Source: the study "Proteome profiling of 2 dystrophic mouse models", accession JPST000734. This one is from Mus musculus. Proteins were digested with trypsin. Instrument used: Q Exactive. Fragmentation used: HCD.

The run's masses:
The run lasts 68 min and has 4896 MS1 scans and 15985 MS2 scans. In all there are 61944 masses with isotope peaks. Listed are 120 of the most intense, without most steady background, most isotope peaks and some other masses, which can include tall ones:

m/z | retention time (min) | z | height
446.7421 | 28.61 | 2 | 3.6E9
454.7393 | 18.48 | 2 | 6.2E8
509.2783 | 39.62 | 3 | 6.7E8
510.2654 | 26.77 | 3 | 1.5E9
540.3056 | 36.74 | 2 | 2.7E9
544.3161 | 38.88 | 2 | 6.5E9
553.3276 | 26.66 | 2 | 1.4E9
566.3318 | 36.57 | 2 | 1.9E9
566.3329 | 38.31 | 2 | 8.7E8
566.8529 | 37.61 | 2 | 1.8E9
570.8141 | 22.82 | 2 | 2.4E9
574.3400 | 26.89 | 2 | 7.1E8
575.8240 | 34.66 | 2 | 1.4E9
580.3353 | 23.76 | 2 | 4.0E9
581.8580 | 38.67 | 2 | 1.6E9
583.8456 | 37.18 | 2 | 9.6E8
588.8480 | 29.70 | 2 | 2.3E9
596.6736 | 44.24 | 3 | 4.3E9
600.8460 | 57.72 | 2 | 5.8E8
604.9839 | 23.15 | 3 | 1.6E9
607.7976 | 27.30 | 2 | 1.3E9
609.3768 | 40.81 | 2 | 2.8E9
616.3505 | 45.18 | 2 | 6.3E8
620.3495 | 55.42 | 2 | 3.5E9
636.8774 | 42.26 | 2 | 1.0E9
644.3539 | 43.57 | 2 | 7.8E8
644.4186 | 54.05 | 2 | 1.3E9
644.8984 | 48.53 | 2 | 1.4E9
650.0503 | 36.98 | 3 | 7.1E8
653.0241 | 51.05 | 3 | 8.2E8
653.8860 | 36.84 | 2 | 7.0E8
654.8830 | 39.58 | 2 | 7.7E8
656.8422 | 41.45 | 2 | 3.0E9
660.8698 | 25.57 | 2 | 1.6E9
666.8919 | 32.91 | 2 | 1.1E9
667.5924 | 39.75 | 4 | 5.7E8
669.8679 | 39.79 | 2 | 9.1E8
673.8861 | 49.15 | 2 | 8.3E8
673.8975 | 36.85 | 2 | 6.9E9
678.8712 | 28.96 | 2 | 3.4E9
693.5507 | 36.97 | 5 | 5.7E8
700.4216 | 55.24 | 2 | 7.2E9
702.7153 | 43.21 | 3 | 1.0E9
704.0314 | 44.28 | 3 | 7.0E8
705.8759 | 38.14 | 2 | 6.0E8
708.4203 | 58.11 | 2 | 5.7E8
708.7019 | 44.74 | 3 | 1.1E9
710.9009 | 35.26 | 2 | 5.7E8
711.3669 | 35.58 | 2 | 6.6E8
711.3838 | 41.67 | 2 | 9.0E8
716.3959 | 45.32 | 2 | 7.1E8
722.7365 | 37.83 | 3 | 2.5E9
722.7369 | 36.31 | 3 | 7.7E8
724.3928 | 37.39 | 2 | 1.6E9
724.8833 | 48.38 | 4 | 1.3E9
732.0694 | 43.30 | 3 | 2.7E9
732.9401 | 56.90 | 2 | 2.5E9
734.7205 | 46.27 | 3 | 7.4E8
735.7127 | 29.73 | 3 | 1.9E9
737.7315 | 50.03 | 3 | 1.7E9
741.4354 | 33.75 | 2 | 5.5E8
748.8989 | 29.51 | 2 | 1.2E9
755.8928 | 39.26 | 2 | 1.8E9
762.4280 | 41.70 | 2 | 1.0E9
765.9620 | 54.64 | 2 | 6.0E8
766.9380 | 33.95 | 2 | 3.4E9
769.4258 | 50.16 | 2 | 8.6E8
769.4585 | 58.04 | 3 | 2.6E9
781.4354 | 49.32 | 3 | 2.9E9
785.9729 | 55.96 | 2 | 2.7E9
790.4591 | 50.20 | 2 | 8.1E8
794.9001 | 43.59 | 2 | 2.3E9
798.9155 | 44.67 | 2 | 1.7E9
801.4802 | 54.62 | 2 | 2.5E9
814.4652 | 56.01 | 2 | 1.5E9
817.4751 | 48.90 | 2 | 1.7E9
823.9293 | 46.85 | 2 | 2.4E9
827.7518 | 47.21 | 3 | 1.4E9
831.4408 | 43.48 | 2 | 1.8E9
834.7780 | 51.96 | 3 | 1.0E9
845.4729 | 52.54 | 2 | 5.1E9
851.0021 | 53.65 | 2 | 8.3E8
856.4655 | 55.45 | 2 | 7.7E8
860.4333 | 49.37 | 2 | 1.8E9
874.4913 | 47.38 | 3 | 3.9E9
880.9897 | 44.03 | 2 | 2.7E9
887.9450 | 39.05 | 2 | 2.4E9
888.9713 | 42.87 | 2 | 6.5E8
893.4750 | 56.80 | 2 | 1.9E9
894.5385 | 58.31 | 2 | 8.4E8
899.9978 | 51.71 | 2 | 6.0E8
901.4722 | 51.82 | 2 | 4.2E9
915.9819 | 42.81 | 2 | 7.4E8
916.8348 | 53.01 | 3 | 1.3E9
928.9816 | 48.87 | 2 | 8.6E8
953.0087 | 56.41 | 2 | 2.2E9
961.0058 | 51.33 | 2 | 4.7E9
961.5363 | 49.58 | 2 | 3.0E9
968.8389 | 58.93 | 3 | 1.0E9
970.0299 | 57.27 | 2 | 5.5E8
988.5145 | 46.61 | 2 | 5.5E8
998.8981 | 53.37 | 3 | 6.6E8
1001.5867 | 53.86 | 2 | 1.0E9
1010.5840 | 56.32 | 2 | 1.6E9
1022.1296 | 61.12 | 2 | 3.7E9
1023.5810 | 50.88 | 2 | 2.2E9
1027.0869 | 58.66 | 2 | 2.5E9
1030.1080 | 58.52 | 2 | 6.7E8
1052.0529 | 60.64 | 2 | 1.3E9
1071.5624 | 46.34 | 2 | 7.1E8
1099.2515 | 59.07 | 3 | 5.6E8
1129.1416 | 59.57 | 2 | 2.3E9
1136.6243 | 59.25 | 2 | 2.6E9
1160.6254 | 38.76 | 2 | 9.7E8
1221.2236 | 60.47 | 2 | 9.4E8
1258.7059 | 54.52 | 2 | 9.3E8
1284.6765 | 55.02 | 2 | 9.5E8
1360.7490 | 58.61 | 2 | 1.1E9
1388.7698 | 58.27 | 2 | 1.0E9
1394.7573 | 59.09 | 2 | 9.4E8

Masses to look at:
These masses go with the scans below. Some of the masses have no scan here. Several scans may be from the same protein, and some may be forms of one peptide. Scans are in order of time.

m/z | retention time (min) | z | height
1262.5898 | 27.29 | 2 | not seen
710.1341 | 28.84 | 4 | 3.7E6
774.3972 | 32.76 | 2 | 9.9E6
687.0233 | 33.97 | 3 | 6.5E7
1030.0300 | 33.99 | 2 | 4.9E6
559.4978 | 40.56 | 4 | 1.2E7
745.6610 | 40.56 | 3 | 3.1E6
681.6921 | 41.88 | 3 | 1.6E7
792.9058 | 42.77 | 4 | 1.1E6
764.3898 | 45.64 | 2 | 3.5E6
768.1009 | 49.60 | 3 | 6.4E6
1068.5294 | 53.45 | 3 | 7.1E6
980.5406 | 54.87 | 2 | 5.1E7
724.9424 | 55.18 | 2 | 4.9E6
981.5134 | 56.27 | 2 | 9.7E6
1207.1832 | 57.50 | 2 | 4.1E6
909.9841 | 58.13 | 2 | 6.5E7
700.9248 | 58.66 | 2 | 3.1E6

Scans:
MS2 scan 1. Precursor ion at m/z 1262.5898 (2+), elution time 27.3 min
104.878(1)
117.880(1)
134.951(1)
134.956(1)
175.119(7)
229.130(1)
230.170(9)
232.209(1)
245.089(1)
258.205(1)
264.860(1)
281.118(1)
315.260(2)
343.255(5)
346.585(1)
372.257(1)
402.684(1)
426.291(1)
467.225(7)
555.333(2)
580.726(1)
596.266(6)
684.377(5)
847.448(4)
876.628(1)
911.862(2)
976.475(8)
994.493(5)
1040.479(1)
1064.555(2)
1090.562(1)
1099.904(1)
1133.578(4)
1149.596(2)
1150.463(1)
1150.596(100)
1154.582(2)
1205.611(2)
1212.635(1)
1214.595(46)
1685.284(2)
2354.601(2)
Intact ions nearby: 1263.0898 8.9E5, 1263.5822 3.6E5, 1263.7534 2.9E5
ID: unknown

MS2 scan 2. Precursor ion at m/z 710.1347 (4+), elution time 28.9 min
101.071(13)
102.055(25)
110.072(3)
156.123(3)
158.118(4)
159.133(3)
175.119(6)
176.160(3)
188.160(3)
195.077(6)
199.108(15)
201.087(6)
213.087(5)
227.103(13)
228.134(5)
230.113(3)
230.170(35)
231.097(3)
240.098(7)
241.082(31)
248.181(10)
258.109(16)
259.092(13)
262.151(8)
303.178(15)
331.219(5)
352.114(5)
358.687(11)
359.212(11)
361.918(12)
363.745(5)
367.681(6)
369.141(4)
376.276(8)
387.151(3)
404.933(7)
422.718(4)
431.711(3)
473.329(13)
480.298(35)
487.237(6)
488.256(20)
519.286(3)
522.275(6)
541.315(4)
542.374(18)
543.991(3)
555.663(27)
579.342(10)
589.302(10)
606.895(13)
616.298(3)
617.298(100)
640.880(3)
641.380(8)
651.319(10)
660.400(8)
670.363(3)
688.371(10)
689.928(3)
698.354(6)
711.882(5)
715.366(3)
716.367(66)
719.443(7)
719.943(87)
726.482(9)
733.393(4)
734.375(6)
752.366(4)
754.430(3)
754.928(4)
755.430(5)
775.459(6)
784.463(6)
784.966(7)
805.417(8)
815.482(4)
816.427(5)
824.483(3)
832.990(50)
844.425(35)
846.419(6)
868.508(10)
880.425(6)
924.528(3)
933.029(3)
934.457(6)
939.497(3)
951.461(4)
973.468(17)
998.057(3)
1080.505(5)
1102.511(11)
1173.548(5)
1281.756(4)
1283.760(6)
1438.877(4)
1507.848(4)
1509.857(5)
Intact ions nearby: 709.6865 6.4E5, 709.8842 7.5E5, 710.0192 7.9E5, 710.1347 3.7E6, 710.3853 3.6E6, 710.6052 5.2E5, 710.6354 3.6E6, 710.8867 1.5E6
ID: [+229.1629]-EEEVQEEAPEPEEK[+229.1629]PRPK[+229.1629] [high]
Protein: a variant or close relative of Troponin T, fast skeletal muscle (Tnnt3, Q9QZ47)
Annotation:
101.071 → imm Q
102.055 → imm E
199.108 → internal PE-CO
201.087 → internal EA
227.103 → internal PE
228.134 → internal VQ
230.113 → internal QE-CO
230.170 → tag ion
231.097 → internal EE-CO
240.098 → internal QE-H2O
241.082 → internal EE-H2O
258.109 → internal QE
259.092 → internal EE
331.219 → a1
359.212 → b1
361.918 → y5 3+
363.745 → y4 2+
369.141 → internal QEE-H2O
376.276 → y1
387.151 → internal QEE
404.933 → y6 3+
473.329 → y2
480.298 → y8 3+
488.256 → b2
542.374 → y5 2+
555.663 → y10 3+
579.342 → y11 3+
589.302 → a3
606.895 → y6 2+
617.298 → b3
688.371 → a4
698.354 → b4-H2O
716.367 → b4
719.943 → y8 2+
726.482 → y4
775.459 → y9-H2O 2+
784.463 → y9 2+
784.966 → y9 2+ isotope
816.427 → a5
824.483 → y10-NH3 2+
832.990 → y10 2+
844.425 → b5
868.508 → y11 2+
933.029 → y12 2+
939.497 → internal PEPEEK[+229.1629]
973.468 → b6
1102.511 → b7
1173.548 → b8
1438.877 → y8

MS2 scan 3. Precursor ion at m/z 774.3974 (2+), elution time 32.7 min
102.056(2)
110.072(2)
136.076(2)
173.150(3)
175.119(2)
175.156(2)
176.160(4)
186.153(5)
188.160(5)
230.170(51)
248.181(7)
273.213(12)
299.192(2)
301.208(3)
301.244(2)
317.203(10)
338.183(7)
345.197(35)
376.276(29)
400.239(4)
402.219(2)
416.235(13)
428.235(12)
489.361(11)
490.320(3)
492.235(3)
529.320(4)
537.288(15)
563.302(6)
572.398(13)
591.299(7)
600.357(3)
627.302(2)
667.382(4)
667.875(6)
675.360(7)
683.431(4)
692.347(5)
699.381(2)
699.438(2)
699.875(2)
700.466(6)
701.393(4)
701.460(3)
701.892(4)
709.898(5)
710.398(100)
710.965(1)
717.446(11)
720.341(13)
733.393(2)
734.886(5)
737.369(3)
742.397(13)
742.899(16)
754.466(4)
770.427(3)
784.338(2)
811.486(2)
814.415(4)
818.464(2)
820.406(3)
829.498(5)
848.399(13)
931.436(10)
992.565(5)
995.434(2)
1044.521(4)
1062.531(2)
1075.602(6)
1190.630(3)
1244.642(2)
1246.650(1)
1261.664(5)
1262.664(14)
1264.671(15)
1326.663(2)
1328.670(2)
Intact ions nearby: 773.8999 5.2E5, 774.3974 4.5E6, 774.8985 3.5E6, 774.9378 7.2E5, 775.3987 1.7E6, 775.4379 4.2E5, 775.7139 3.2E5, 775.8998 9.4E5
ID: [+229.1629]-DM[+15.9949]YEQM[+15.9949]LK[+229.1629] [high]
Protein: Acetyl-CoA carboxylase 2 (Acacb, E9Q4Z2)
Annotation:
102.056 → imm E
136.076 → imm Y
230.170 → tag ion
317.203 → a1
345.197 → b1
376.276 → y1
428.235 → b2-CH4SO
489.361 → y2
492.235 → b2
572.398 → y3-CH4SO
591.299 → b3-CH4SO
627.302 → a3
720.341 → b4-CH4SO
742.397 → prec-CH4SO 2+
742.899 → prec-CH4SO 2+ isotope
784.338 → b4
829.498 → y5-CH4SO
848.399 → b5-CH4SO
992.565 → y6-CH4SO
995.434 → b6-CH4SO

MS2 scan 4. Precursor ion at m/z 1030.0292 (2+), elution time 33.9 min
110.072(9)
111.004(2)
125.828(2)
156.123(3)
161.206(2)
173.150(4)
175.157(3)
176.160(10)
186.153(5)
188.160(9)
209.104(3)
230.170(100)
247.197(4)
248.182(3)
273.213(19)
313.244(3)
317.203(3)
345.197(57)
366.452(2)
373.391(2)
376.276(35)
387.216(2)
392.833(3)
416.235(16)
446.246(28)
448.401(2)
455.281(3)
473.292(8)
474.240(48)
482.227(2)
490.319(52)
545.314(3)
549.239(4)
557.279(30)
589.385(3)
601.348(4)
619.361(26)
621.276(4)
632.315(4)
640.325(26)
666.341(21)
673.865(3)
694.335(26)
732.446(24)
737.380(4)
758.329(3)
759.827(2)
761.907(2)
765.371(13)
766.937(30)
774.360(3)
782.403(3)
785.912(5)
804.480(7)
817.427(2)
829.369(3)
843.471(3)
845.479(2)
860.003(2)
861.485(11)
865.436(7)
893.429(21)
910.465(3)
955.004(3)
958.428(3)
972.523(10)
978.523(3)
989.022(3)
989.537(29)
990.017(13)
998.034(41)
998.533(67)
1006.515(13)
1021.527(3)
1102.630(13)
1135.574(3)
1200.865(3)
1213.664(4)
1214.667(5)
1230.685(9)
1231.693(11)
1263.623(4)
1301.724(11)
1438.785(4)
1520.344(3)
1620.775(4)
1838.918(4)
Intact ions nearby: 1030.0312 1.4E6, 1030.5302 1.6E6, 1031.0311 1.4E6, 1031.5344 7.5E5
ID: [+229.1629]-DEM[+15.9949]HAQLQELENK[+229.1629] [high]
Protein: SUN domain-containing protein 2 (Sun2, Q8BJS4)
Annotation:
110.072 → imm H
230.170 → tag ion
317.203 → a1
345.197 → b1
376.276 → y1
446.246 → a2
473.292 → y2-NH3
474.240 → b2
490.319 → y2
557.279 → b3-CH4SO
601.348 → y3-H2O
619.361 → y3
621.276 → b3
694.335 → b4-CH4SO
732.446 → y4
758.329 → b4
765.371 → b5-CH4SO
829.369 → b5
843.471 → y5-H2O
861.485 → y5
893.429 → b6-CH4SO
972.523 → y6-NH3
989.537 → y6
998.034 → prec-CH4SO 2+
998.533 → prec-CH4SO 2+ isotope
1006.515 → b7-CH4SO
1102.630 → y7
1213.664 → y8-NH3
1214.667 → y8-NH3 isotope
1230.685 → y8
1231.693 → y8 isotope
1263.623 → b9-CH4SO
1301.724 → y9
1438.785 → y10

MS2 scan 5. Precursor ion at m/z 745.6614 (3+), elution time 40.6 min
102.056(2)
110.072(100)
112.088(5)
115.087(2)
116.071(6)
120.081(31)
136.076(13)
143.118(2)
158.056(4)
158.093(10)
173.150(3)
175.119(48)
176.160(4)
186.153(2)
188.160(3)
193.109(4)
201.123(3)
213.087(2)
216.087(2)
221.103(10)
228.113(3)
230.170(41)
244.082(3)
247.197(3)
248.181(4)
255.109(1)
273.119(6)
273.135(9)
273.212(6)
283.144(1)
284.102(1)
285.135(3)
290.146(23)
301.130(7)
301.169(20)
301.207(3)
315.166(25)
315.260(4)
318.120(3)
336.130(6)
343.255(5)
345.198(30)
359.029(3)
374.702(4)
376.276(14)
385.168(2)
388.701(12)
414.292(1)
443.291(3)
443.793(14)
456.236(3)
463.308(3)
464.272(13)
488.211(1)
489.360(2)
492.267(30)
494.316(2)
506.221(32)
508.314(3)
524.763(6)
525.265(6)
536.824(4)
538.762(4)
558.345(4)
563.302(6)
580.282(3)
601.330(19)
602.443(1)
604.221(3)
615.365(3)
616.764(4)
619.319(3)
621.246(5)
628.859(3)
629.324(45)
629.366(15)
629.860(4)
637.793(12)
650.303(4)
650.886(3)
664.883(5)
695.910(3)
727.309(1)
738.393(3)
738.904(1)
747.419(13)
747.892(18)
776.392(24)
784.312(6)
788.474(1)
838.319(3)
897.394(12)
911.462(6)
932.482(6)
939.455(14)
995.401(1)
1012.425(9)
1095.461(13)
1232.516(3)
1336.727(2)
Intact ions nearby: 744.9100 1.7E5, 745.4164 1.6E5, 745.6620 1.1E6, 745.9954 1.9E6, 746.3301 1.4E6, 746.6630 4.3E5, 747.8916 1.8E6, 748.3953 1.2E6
ID: [+229.1629]-DFHFYHM[+15.9949]DLYDSEDR [high]
Protein: Fibronectin type III and SPRY domain-containing protein 2 (Fsd2, Q8BZ52)
Annotation:
102.056 → imm E
110.072 → imm H
112.088 → imm R-NH3
120.081 → imm F
136.076 → imm Y
158.093 → y1-NH3
175.119 → y1
230.170 → tag ion
273.119 → y2-NH3
273.135 → internal YH-CO
285.135 → internal FH
290.146 → y2
301.130 → internal YH
315.166 → b3 2+
345.198 → b1
388.701 → b4 2+
464.272 → a2
488.211 → y4-H2O
492.267 → b2
506.221 → y4
538.762 → b6 2+
601.330 → a3
604.221 → y5-NH3
621.246 → y5
629.324 → b3
776.392 → b4
784.312 → y6
897.394 → y7
911.462 → a5
939.455 → b5
995.401 → y8-NH3
1012.425 → y8
1095.461 → y9-CH4SO
1232.516 → y10-CH4SO

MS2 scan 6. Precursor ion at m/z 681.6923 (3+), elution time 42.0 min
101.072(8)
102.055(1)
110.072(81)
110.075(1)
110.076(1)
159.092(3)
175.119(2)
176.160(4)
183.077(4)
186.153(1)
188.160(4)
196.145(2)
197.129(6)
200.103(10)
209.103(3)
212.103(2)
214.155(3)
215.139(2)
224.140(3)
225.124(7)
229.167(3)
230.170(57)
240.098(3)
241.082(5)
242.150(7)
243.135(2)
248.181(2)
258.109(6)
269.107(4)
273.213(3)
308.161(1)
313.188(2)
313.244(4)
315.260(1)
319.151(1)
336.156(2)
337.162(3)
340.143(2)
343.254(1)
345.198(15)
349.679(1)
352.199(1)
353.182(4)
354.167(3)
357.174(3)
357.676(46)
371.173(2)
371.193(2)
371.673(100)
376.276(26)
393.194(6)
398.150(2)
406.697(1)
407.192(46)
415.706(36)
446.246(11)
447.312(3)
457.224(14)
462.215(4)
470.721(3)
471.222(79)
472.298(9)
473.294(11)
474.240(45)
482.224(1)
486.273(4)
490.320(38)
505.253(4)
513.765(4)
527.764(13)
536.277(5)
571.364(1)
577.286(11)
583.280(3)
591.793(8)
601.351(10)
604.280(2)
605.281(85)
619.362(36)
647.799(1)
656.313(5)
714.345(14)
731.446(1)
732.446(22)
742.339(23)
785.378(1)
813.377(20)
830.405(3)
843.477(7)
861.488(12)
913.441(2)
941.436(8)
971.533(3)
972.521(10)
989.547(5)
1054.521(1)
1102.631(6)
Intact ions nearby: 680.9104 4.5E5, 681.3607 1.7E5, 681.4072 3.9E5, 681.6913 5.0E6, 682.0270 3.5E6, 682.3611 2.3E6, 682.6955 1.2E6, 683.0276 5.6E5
Relative to scan 4, the neutral mass is about 15.99 Da lighter. The peaks in common include scan 4's b2, y1, y2, y3, y4, y5, y6 and y7. Shifted by that mass: that scan's b3 to 605.281, b4 to 742.339, b5 to 813.377.
ID: [+229.1629]-DEMHAQLQELENK[+229.1629] [high]
Protein: SUN domain-containing protein 2 (Sun2, Q8BJS4)
Annotation:
101.072 → imm Q
102.055 → imm E
110.072 → imm H
200.103 → internal AQ
209.103 → internal HA
214.155 → internal QL-CO
215.139 → internal EL-CO
225.124 → internal EL-H2O
230.170 → tag ion
240.098 → internal QE-H2O
242.150 → internal QL
243.135 → internal EL
258.109 → internal QE
269.107 → internal MH
313.188 → internal AQL
337.162 → internal HAQ
340.143 → internal MHA
345.198 → b1
353.182 → internal LQE-H2O
357.174 → internal LEN
371.193 → internal LQE
371.673 → b4 2+
376.276 → y1
398.150 → internal EMH
407.192 → b5 2+
446.246 → a2
462.215 → b6-H2O 2+
471.222 → b6 2+
473.294 → y2-NH3
474.240 → b2
486.273 → y6-H2O 2+
490.320 → y2
527.764 → b7 2+
577.286 → a3
583.280 → b8-NH3 2+
591.793 → b8 2+
601.351 → y3-H2O
605.281 → b3
619.362 → y3
647.799 → b9-NH3 2+
656.313 → b9 2+
714.345 → a4
732.446 → y4
742.339 → b4
785.378 → a5
813.377 → b5
843.477 → y5-H2O
861.488 → y5
913.441 → a6
941.436 → b6
971.533 → y6-H2O
972.521 → y6-NH3
989.547 → y6
1054.521 → b7
1102.631 → y7

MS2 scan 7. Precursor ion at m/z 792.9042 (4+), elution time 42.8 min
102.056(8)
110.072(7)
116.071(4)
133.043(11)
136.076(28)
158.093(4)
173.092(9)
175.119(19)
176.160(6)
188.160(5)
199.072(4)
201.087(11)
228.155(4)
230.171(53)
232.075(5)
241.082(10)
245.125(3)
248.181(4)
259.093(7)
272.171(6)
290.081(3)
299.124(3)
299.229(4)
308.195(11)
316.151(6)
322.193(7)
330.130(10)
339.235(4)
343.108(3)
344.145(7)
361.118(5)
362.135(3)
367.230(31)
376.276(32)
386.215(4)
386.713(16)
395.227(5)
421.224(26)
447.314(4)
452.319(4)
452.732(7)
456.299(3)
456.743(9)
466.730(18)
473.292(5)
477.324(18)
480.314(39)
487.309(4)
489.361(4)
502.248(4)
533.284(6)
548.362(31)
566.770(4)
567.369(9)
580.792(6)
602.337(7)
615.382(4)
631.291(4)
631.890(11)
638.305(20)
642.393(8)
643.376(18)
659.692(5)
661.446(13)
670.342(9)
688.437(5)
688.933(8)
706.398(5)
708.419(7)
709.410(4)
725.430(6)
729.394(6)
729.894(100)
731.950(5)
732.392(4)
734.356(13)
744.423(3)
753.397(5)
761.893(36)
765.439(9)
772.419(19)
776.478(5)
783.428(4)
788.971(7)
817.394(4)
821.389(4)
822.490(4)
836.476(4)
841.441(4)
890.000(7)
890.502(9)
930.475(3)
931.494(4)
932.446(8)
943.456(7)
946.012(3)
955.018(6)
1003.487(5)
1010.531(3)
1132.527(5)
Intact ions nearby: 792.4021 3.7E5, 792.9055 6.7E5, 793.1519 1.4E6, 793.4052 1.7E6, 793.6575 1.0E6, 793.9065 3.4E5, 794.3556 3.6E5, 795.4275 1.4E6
ID: [+229.1629]-HLYEC[+57.0215]AEEESDNSLEK[+229.1629]DIATK[+229.1629] [high]
Protein: GATOR2 complex protein MIOS (Mios, Q8VE19)
Annotation:
102.056 → imm E
110.072 → imm H
133.043 → imm C(cam)
136.076 → imm Y
230.171 → tag ion
322.193 → b3 2+
330.130 → internal AEE
339.235 → a1
343.108 → internal EC[+57.0215]A-H2O
361.118 → internal EC[+57.0215]A
367.230 → b1
376.276 → y1
386.713 → b4 2+
452.319 → a2
466.730 → b5 2+
477.324 → y2
480.314 → b2
502.248 → b6 2+
548.362 → y3
566.770 → b7 2+
567.369 → y6 2+
602.337 → internal EK[+229.1629]D
615.382 → a3
631.291 → b8 2+
631.890 → y7 2+
643.376 → b3
661.446 → y4
688.437 → y8 2+
688.933 → y8 2+ isotope
731.950 → y9 2+
744.423 → a4
772.419 → b4
776.478 → y5
788.971 → y10 2+
890.000 → y12 2+
890.502 → y12 2+ isotope
932.446 → b5
946.012 → y13-NH3 2+
1003.487 → b6
1010.531 → y14-NH3 2+
1132.527 → b7

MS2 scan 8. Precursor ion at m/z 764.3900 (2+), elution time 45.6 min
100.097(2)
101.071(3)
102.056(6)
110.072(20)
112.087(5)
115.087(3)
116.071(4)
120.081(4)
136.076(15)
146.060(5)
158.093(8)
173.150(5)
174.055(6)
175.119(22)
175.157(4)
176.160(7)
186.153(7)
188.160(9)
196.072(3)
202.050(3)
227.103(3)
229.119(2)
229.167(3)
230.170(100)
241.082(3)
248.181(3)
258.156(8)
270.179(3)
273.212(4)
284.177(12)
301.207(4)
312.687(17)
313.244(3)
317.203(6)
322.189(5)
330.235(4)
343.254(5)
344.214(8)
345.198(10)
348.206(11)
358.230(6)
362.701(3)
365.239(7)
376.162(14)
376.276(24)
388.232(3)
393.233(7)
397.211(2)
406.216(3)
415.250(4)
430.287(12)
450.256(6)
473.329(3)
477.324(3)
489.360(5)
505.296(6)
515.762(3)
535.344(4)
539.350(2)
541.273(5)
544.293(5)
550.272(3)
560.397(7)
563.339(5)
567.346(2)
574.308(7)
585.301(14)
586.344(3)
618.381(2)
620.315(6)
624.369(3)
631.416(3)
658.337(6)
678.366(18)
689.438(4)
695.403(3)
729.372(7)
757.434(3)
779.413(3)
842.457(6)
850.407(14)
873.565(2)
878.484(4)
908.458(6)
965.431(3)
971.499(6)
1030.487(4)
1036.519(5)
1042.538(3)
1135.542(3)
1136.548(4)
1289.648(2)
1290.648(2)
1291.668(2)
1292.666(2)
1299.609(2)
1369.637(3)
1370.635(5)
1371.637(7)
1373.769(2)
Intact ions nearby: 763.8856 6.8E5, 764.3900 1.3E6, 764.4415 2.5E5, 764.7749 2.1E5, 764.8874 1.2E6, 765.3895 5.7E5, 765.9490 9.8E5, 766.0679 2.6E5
ID: [+229.1629]-YGLDTEQVW[+31.9898]R [fairly high]
Protein: GATOR2 complex protein MIOS (Mios, Q8VE19)
Annotation:
101.071 → imm Q
102.056 → imm E
112.087 → imm R-NH3
136.076 → imm Y
158.093 → y1-NH3
175.119 → y1
230.170 → tag ion
365.239 → a1
376.162 → y2-NH3
393.233 → b1
450.256 → b2
535.344 → a3
563.339 → b3
620.315 → y4
678.366 → b4
779.413 → b5
850.407 → y6
908.458 → b6
965.431 → y7
1036.519 → b7
1135.542 → y9
1136.548 → y9 isotope

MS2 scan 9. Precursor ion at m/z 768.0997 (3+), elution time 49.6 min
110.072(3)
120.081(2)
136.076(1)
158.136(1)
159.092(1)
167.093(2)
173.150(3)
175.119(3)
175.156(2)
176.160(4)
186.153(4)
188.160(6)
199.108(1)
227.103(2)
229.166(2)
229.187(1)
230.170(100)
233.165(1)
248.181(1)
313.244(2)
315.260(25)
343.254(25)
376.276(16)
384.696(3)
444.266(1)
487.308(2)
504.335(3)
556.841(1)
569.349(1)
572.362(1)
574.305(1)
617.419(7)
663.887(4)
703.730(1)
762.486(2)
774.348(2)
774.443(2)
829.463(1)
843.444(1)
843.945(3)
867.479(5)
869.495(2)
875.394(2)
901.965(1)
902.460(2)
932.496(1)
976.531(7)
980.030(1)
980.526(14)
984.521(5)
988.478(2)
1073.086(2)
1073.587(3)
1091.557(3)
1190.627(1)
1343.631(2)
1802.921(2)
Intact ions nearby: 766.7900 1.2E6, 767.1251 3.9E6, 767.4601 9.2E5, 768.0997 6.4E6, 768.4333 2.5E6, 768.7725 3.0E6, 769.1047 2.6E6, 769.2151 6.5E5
ID: [+229.1629]-IPEGEK[+229.1629]VDFD[-18.0106]DIQK[+229.1629] [low]; alternatively [+229.1629]-IPEGEK[+229.1629]VDFDD[-18.0106]IQK[+229.1629] [low]
Same sequence; the site is what is uncertain.
Protein: Troponin T, fast skeletal muscle (Tnnt3, Q9QZ47)
Annotation, taking the likeliest candidate:
120.081 → imm F
199.108 → internal PE-CO
227.103 → internal PE
230.170 → tag ion
315.260 → a1
343.254 → b1
376.276 → y1
487.308 → y2-NH3
504.335 → y2
556.841 → b6 2+
569.349 → b3
572.362 → internal K[+229.1629]VD
617.419 → y3
663.887 → b8 2+
774.443 → y9 2+
829.463 → y5
843.444 → b11 2+
843.945 → b11 2+ isotope
867.479 → y11 2+
869.495 → internal PEGEK[+229.1629]V
976.531 → y6
980.526 → y13 2+
1091.557 → y7
1190.627 → y8

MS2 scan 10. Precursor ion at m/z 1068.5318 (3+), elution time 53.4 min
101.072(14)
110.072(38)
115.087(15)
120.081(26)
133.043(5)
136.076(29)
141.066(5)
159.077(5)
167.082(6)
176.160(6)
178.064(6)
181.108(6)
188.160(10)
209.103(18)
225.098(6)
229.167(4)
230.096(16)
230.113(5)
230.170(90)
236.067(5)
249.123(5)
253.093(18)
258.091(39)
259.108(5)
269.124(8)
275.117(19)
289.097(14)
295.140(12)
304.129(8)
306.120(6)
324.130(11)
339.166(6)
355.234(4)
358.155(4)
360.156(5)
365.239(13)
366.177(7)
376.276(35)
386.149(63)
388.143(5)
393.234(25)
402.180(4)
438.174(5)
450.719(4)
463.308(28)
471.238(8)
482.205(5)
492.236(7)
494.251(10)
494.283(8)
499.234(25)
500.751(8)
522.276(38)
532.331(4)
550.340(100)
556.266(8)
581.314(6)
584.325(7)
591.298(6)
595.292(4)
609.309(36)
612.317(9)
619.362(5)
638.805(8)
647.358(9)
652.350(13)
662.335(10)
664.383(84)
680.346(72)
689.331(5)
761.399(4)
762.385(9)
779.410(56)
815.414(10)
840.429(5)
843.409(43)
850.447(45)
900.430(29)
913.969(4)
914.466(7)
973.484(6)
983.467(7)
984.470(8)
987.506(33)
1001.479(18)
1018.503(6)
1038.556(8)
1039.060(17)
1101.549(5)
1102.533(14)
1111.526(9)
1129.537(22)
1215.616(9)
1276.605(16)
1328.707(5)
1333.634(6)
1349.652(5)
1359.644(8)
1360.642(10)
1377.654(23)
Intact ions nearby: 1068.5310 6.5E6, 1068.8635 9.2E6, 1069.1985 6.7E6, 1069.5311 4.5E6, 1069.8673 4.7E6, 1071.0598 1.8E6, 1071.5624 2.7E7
ID: [+229.1629]-YESAYGTQFTPC[+57.0215]QLLLDHAN[+0.9840]NSSK[+229.1629] [fairly high]
Protein: Trifunctional enzyme subunit alpha, mitochondrial (Hadha, Q8BMS1)
Annotation:
101.072 → imm Q
110.072 → imm H
120.081 → imm F
133.043 → imm C(cam)
136.076 → imm Y
141.066 → internal SA-H2O
159.077 → internal SA
181.108 → internal HA-CO
209.103 → internal HA
225.098 → internal DH-CO
230.096 → internal PC[+57.0215]-CO
230.113 → internal TQ
230.170 → tag ion
249.123 → internal FT
253.093 → internal DH
258.091 → internal PC[+57.0215]
289.097 → internal C[+57.0215]Q
324.130 → internal DHA
355.234 → internal QLL
365.239 → a1
366.177 → internal LDH
376.276 → y1
386.149 → internal PC[+57.0215]Q
388.143 → internal AN[+0.9840]NS
393.234 → b1
402.180 → internal C[+57.0215]QL
438.174 → internal HAN[+0.9840]N
463.308 → y2
494.283 → a2
499.234 → internal PC[+57.0215]QL
522.276 → b2
532.331 → y3-H2O
550.340 → y3
581.314 → a3
591.298 → b3-H2O
609.309 → b3
612.317 → internal PC[+57.0215]QLL
647.358 → y4-NH3
652.350 → a4
662.335 → b4-H2O
664.383 → y4
680.346 → b4
761.399 → y5-H2O
762.385 → y5-NH3
779.410 → y5
815.414 → a5
843.409 → b5
850.447 → y6
900.430 → b6
913.969 → y14 2+
914.466 → y14 2+ isotope
973.484 → a7
983.467 → b7-H2O
984.470 → b7-H2O isotope
987.506 → y7
1001.479 → b7
1101.549 → a8
1102.533 → y8
1111.526 → b8-H2O
1129.537 → b8
1215.616 → y9
1276.605 → b9
1328.707 → y10
1349.652 → a10
1359.644 → b10-H2O
1360.642 → b10-H2O isotope
1377.654 → b10

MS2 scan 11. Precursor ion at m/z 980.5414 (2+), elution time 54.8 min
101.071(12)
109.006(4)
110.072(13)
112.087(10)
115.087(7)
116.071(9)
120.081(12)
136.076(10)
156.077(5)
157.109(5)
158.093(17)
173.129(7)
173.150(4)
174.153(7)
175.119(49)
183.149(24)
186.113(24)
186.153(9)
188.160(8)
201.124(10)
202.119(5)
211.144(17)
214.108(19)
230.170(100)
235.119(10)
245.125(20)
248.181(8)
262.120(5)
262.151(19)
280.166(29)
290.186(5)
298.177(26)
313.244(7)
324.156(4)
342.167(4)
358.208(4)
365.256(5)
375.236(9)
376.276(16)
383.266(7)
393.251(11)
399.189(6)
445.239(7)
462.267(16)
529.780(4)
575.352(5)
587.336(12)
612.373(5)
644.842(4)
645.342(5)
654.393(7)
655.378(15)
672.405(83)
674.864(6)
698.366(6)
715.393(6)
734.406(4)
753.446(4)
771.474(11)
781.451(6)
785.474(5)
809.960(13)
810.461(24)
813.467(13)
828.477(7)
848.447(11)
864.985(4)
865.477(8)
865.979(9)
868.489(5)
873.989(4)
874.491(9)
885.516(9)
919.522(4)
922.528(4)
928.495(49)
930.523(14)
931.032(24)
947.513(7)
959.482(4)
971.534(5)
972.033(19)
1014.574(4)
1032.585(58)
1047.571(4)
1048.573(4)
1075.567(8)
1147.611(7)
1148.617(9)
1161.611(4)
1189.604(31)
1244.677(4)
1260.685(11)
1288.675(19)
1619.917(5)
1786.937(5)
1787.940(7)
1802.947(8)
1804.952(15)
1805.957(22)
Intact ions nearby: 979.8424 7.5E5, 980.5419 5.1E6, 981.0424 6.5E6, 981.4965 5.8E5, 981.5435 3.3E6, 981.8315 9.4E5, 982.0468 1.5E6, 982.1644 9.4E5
ID: [+229.1629]-LQGGK[+100.0160]DFNVPLSISR [fairly high]
Protein: PDZ and LIM domain protein 7 (Pdlim7, Q3TJD7)
Annotation:
101.071 → imm Q
112.087 → imm R-NH3
120.081 → imm F
157.109 → y1-H2O
158.093 → y1-NH3
173.129 → internal LS-CO
175.119 → y1
183.149 → internal PL-CO
201.124 → internal LS
211.144 → internal PL
230.170 → tag ion
245.125 → y2-NH3
262.120 → internal FN
262.151 → y2
280.166 → internal PLS-H2O
298.177 → internal PLS
358.208 → y3-NH3
375.236 → y3
445.239 → y4-NH3
462.267 → y4
575.352 → y5
644.842 → b9 2+
645.342 → b9 2+ isotope
654.393 → y6-H2O
655.378 → y6-NH3
672.405 → y6
771.474 → y7
785.474 → a5
813.467 → b5
868.489 → y8-NH3
885.516 → y8
928.495 → b6
971.534 → prec-H2O 2+
972.033 → prec-NH3 2+
1014.574 → y9-H2O
1032.585 → y9
1047.571 → a7
1048.573 → a7 isotope
1075.567 → b7
1147.611 → y10
1148.617 → y10 isotope
1161.611 → a8
1189.604 → b8
1260.685 → a9
1288.675 → b9

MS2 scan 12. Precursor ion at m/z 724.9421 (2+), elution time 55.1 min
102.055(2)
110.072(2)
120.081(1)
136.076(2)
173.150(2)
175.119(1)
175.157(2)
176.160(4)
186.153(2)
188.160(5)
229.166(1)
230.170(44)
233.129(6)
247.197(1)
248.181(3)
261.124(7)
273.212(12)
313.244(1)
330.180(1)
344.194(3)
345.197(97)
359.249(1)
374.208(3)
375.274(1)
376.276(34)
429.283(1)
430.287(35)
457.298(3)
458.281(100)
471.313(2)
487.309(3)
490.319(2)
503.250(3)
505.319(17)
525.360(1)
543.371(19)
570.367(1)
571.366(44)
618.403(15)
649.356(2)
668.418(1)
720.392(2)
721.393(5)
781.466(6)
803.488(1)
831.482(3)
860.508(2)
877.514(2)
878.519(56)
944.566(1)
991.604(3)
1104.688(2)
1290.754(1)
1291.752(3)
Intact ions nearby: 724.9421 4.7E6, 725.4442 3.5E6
ID: [+229.1629]-DLIPYLEK[+229.1629] [high]
Protein: U5 small nuclear ribonucleoprotein 200 kDa helicase (Snrnp200, Q6P4T2)
Annotation:
102.055 → imm E
136.076 → imm Y
230.170 → tag ion
233.129 → internal PY-CO
261.124 → internal PY
345.197 → b1
359.249 → y1-NH3
374.208 → internal IPY
376.276 → y1
430.287 → a2
458.281 → b2
487.309 → y2-H2O
503.250 → internal PYLE
505.319 → y2
543.371 → a3
571.366 → b3
618.403 → y3
668.418 → b4
781.466 → y4
803.488 → a5
831.482 → b5
860.508 → y5-H2O
878.519 → y5
944.566 → b6
991.604 → y6
1104.688 → y7

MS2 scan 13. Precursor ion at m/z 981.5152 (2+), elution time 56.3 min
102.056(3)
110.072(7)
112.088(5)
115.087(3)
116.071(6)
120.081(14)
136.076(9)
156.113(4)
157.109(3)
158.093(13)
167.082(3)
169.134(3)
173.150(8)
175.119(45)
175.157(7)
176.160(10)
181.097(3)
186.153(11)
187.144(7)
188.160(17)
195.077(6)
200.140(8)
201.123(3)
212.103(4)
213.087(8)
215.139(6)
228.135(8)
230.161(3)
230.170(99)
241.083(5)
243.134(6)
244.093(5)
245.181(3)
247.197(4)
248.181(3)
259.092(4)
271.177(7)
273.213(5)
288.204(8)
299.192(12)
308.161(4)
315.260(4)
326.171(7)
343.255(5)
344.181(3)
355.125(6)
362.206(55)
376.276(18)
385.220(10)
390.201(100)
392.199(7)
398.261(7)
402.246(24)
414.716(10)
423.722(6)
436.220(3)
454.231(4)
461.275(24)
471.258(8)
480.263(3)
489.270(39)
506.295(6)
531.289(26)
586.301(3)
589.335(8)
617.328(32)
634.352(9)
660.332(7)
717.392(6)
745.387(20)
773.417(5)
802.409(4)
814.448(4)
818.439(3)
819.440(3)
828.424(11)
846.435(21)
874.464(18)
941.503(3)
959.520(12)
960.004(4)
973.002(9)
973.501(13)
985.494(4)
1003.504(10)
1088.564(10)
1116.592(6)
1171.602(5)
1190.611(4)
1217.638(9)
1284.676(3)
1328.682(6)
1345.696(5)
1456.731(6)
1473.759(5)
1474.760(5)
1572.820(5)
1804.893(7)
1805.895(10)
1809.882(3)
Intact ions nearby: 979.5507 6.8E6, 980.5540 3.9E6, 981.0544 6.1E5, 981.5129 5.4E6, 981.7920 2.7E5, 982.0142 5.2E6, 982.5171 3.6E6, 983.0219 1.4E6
ID: [+229.1629]-C[+57.0215]VQQTIETIEENIR [high]
Protein: Endoplasmic reticulum aminopeptidase 1 (Erap1, Q9EQH2)
Annotation:
102.056 → imm E
112.088 → imm R-NH3
157.109 → y1-H2O
158.093 → y1-NH3
175.119 → y1
187.144 → internal TI-CO
200.140 → internal VQ-CO
215.139 → internal TI
228.135 → internal VQ
230.170 → tag ion
241.083 → internal EE-H2O
243.134 → internal IE
244.093 → internal EN
259.092 → internal EE
271.177 → y2-NH3
288.204 → y2
326.171 → internal TIE-H2O
344.181 → internal TIE
362.206 → a1
385.220 → y3-NH3
390.201 → b1
402.246 → y3
461.275 → a2
471.258 → b2-H2O
489.270 → b2
531.289 → y4
589.335 → a3
617.328 → b3
660.332 → y5
717.392 → a4
745.387 → b4
773.417 → y6
818.439 → a5
828.424 → b5-H2O
846.435 → b5
874.464 → y7
941.503 → b6-H2O
959.520 → b6
973.002 → prec-NH3 2+
973.501 → prec-NH3 2+ isotope
985.494 → y8-H2O
1003.504 → y8
1088.564 → b7
1116.592 → y9
1171.602 → b8-H2O
1217.638 → y10
1284.676 → b9-H2O
1328.682 → y11-NH3
1345.696 → y11
1456.731 → y12-NH3
1473.759 → y12
1474.760 → y12 isotope
1572.820 → y13

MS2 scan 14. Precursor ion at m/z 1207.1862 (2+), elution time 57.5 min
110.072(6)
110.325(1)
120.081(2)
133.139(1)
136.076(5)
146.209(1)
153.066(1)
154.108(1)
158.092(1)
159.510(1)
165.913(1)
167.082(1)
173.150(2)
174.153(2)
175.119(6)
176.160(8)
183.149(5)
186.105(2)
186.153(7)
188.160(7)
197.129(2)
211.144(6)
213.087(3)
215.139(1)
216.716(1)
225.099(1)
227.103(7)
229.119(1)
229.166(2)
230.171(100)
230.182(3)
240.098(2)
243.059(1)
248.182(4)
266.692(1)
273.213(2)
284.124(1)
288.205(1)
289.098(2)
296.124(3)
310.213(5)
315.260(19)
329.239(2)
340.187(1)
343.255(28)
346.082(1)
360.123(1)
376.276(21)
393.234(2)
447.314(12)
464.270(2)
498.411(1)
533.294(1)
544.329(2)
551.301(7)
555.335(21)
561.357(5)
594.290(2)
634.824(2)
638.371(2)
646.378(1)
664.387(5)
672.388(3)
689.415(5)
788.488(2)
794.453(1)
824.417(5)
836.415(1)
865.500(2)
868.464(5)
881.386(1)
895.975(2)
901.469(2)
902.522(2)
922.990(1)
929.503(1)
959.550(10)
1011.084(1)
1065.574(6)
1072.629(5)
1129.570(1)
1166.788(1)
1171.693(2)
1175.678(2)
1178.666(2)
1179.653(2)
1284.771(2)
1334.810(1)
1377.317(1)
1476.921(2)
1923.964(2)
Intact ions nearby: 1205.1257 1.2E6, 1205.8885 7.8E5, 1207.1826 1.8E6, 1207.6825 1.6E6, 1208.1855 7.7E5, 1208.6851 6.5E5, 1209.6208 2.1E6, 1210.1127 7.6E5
ID: [+229.1629]-LPDM[+15.9949]LNAEIVLGNVQNAK[+229.1629] [high]
Protein: U5 small nuclear ribonucleoprotein 200 kDa helicase (Snrnp200, Q6P4T2)
Annotation:
230.171 → tag ion
315.260 → a1
343.255 → b1
360.123 → internal PDM[+15.9949]
376.276 → y1
447.314 → y2
544.329 → y3-NH3
555.335 → b3
561.357 → y3
638.371 → b4-CH4SO
672.388 → y4-NH3
689.415 → y4
788.488 → y5
865.500 → b6-CH4SO
902.522 → y6
929.503 → b6
959.550 → y7
1065.574 → b8-CH4SO
1072.629 → y8
1129.570 → b8
1171.693 → y9
1178.666 → b9-CH4SO
1284.771 → y10

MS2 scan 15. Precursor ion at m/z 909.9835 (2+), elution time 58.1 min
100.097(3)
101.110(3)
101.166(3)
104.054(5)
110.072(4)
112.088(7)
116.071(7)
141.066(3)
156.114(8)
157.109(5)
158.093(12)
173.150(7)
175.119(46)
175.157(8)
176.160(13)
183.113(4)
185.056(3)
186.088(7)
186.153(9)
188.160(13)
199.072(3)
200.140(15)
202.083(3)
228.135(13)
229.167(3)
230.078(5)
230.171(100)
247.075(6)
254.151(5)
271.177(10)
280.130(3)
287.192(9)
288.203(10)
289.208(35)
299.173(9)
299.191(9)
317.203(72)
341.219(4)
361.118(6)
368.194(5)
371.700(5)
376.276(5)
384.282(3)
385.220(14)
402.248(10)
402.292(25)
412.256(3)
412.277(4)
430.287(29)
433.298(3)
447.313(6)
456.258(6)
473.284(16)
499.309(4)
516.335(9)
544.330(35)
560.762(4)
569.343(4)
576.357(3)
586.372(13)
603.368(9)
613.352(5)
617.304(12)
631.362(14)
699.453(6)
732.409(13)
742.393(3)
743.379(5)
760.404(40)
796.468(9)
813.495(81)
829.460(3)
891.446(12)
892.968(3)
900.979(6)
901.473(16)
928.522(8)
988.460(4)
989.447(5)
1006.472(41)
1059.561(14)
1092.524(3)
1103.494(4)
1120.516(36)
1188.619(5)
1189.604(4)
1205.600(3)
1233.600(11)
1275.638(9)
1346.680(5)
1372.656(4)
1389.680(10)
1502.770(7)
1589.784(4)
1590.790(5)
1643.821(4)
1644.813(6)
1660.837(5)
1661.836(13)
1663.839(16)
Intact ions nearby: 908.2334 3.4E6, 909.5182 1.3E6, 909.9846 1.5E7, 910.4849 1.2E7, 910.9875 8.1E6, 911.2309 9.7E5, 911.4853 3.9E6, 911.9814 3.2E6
ID: [+229.1629]-SLNSEMDNILANLR [high]
Protein: Trifunctional enzyme subunit alpha, mitochondrial (Hadha, Q8BMS1)
Annotation:
104.054 → imm M
112.088 → imm R-NH3
157.109 → y1-H2O
158.093 → y1-NH3
175.119 → y1
186.088 → internal AN
200.140 → internal LN-CO
202.083 → internal NS
228.135 → internal LN
230.078 → internal DN
230.171 → tag ion
247.075 → internal MD
271.177 → y2-NH3
288.203 → y2
289.208 → a1
299.173 → internal LAN
317.203 → b1
341.219 → internal NIL
361.118 → internal MDN
385.220 → y3-NH3
402.248 → y3
402.292 → a2
412.256 → internal NILA
412.277 → b2-H2O
430.287 → b2
456.258 → y4-NH3
473.284 → y4
516.335 → a3
544.330 → b3
569.343 → y5-NH3
586.372 → y5
603.368 → a4
613.352 → b4-H2O
631.362 → b4
699.453 → y6
732.409 → a5
742.393 → b5-H2O
743.379 → b5-NH3
760.404 → b5
796.468 → y7-NH3
813.495 → y7
891.446 → b6
900.979 → prec-H2O 2+
901.473 → prec-NH3 2+
928.522 → y8
988.460 → b7-H2O
989.447 → b7-NH3
1006.472 → b7
1059.561 → y9
1092.524 → a8
1103.494 → b8-NH3
1120.516 → b8
1205.600 → a9
1233.600 → b9
1275.638 → y11
1346.680 → b10
1372.656 → y12-NH3
1389.680 → y12
1502.770 → y13

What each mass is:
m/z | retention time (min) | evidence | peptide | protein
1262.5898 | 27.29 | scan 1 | no label | -
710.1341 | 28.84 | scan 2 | [+229.1629]-EEEVQEEAPEPEEK[+229.1629]PRPK[+229.1629] | a variant or close relative of Tnnt3
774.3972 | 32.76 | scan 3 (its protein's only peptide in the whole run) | [+229.1629]-DM[+15.9949]YEQM[+15.9949]LK[+229.1629] | Acacb (rests on one peptide)
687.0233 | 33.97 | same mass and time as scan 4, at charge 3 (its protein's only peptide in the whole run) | [+229.1629]-DEM[+15.9949]HAQLQELENK[+229.1629] | Sun2 (rests on one peptide)
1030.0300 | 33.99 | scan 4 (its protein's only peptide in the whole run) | [+229.1629]-DEM[+15.9949]HAQLQELENK[+229.1629] | Sun2 (rests on one peptide)
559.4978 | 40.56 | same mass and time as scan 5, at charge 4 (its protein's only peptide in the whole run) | [+229.1629]-DFHFYHM[+15.9949]DLYDSEDR | Fsd2 (rests on one peptide)
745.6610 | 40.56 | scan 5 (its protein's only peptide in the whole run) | [+229.1629]-DFHFYHM[+15.9949]DLYDSEDR | Fsd2 (rests on one peptide)
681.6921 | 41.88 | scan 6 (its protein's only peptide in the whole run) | [+229.1629]-DEMHAQLQELENK[+229.1629] | Sun2 (rests on one peptide)
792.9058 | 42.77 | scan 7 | [+229.1629]-HLYEC[+57.0215]AEEESDNSLEK[+229.1629]DIATK[+229.1629] | Mios
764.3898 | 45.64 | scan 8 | [+229.1629]-YGLDTEQVW[+31.9898]R | Mios
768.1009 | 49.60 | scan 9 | [+229.1629]-IPEGEK[+229.1629]VDFD[-18.0106]DIQK[+229.1629] (site uncertain) | Tnnt3
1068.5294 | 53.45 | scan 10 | [+229.1629]-YESAYGTQFTPC[+57.0215]QLLLDHAN[+0.9840]NSSK[+229.1629] | Hadha
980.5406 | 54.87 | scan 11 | [+229.1629]-LQGGK[+100.0160]DFNVPLSISR | Pdlim7
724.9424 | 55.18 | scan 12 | [+229.1629]-DLIPYLEK[+229.1629] | Snrnp200
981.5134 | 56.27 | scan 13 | [+229.1629]-C[+57.0215]VQQTIETIEENIR | Erap1
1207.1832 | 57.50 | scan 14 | [+229.1629]-LPDM[+15.9949]LNAEIVLGNVQNAK[+229.1629] | Snrnp200
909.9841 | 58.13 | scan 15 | [+229.1629]-SLNSEMDNILANLR | Hadha
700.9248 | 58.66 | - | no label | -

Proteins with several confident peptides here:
- Scans 2 and 9: 2 peptides of Troponin T, fast skeletal muscle (Tnnt3, Q9QZ47) or of its close relatives.
- Scans 7 and 8: 2 peptides of GATOR2 complex protein MIOS (Mios, Q8VE19). These scans cover residues 373-393 and 402-411 of its 875 residues.
- Scans 10 and 15: 2 peptides of Trifunctional enzyme subunit alpha, mitochondrial (Hadha, Q8BMS1). These scans cover residues 647-660 and 736-759 of its 763 residues.
- Scans 12 and 14: 2 peptides of U5 small nuclear ribonucleoprotein 200 kDa helicase (Snrnp200, Q6P4T2). These scans cover residues 897-914 and 1596-1603 of its 2136 residues.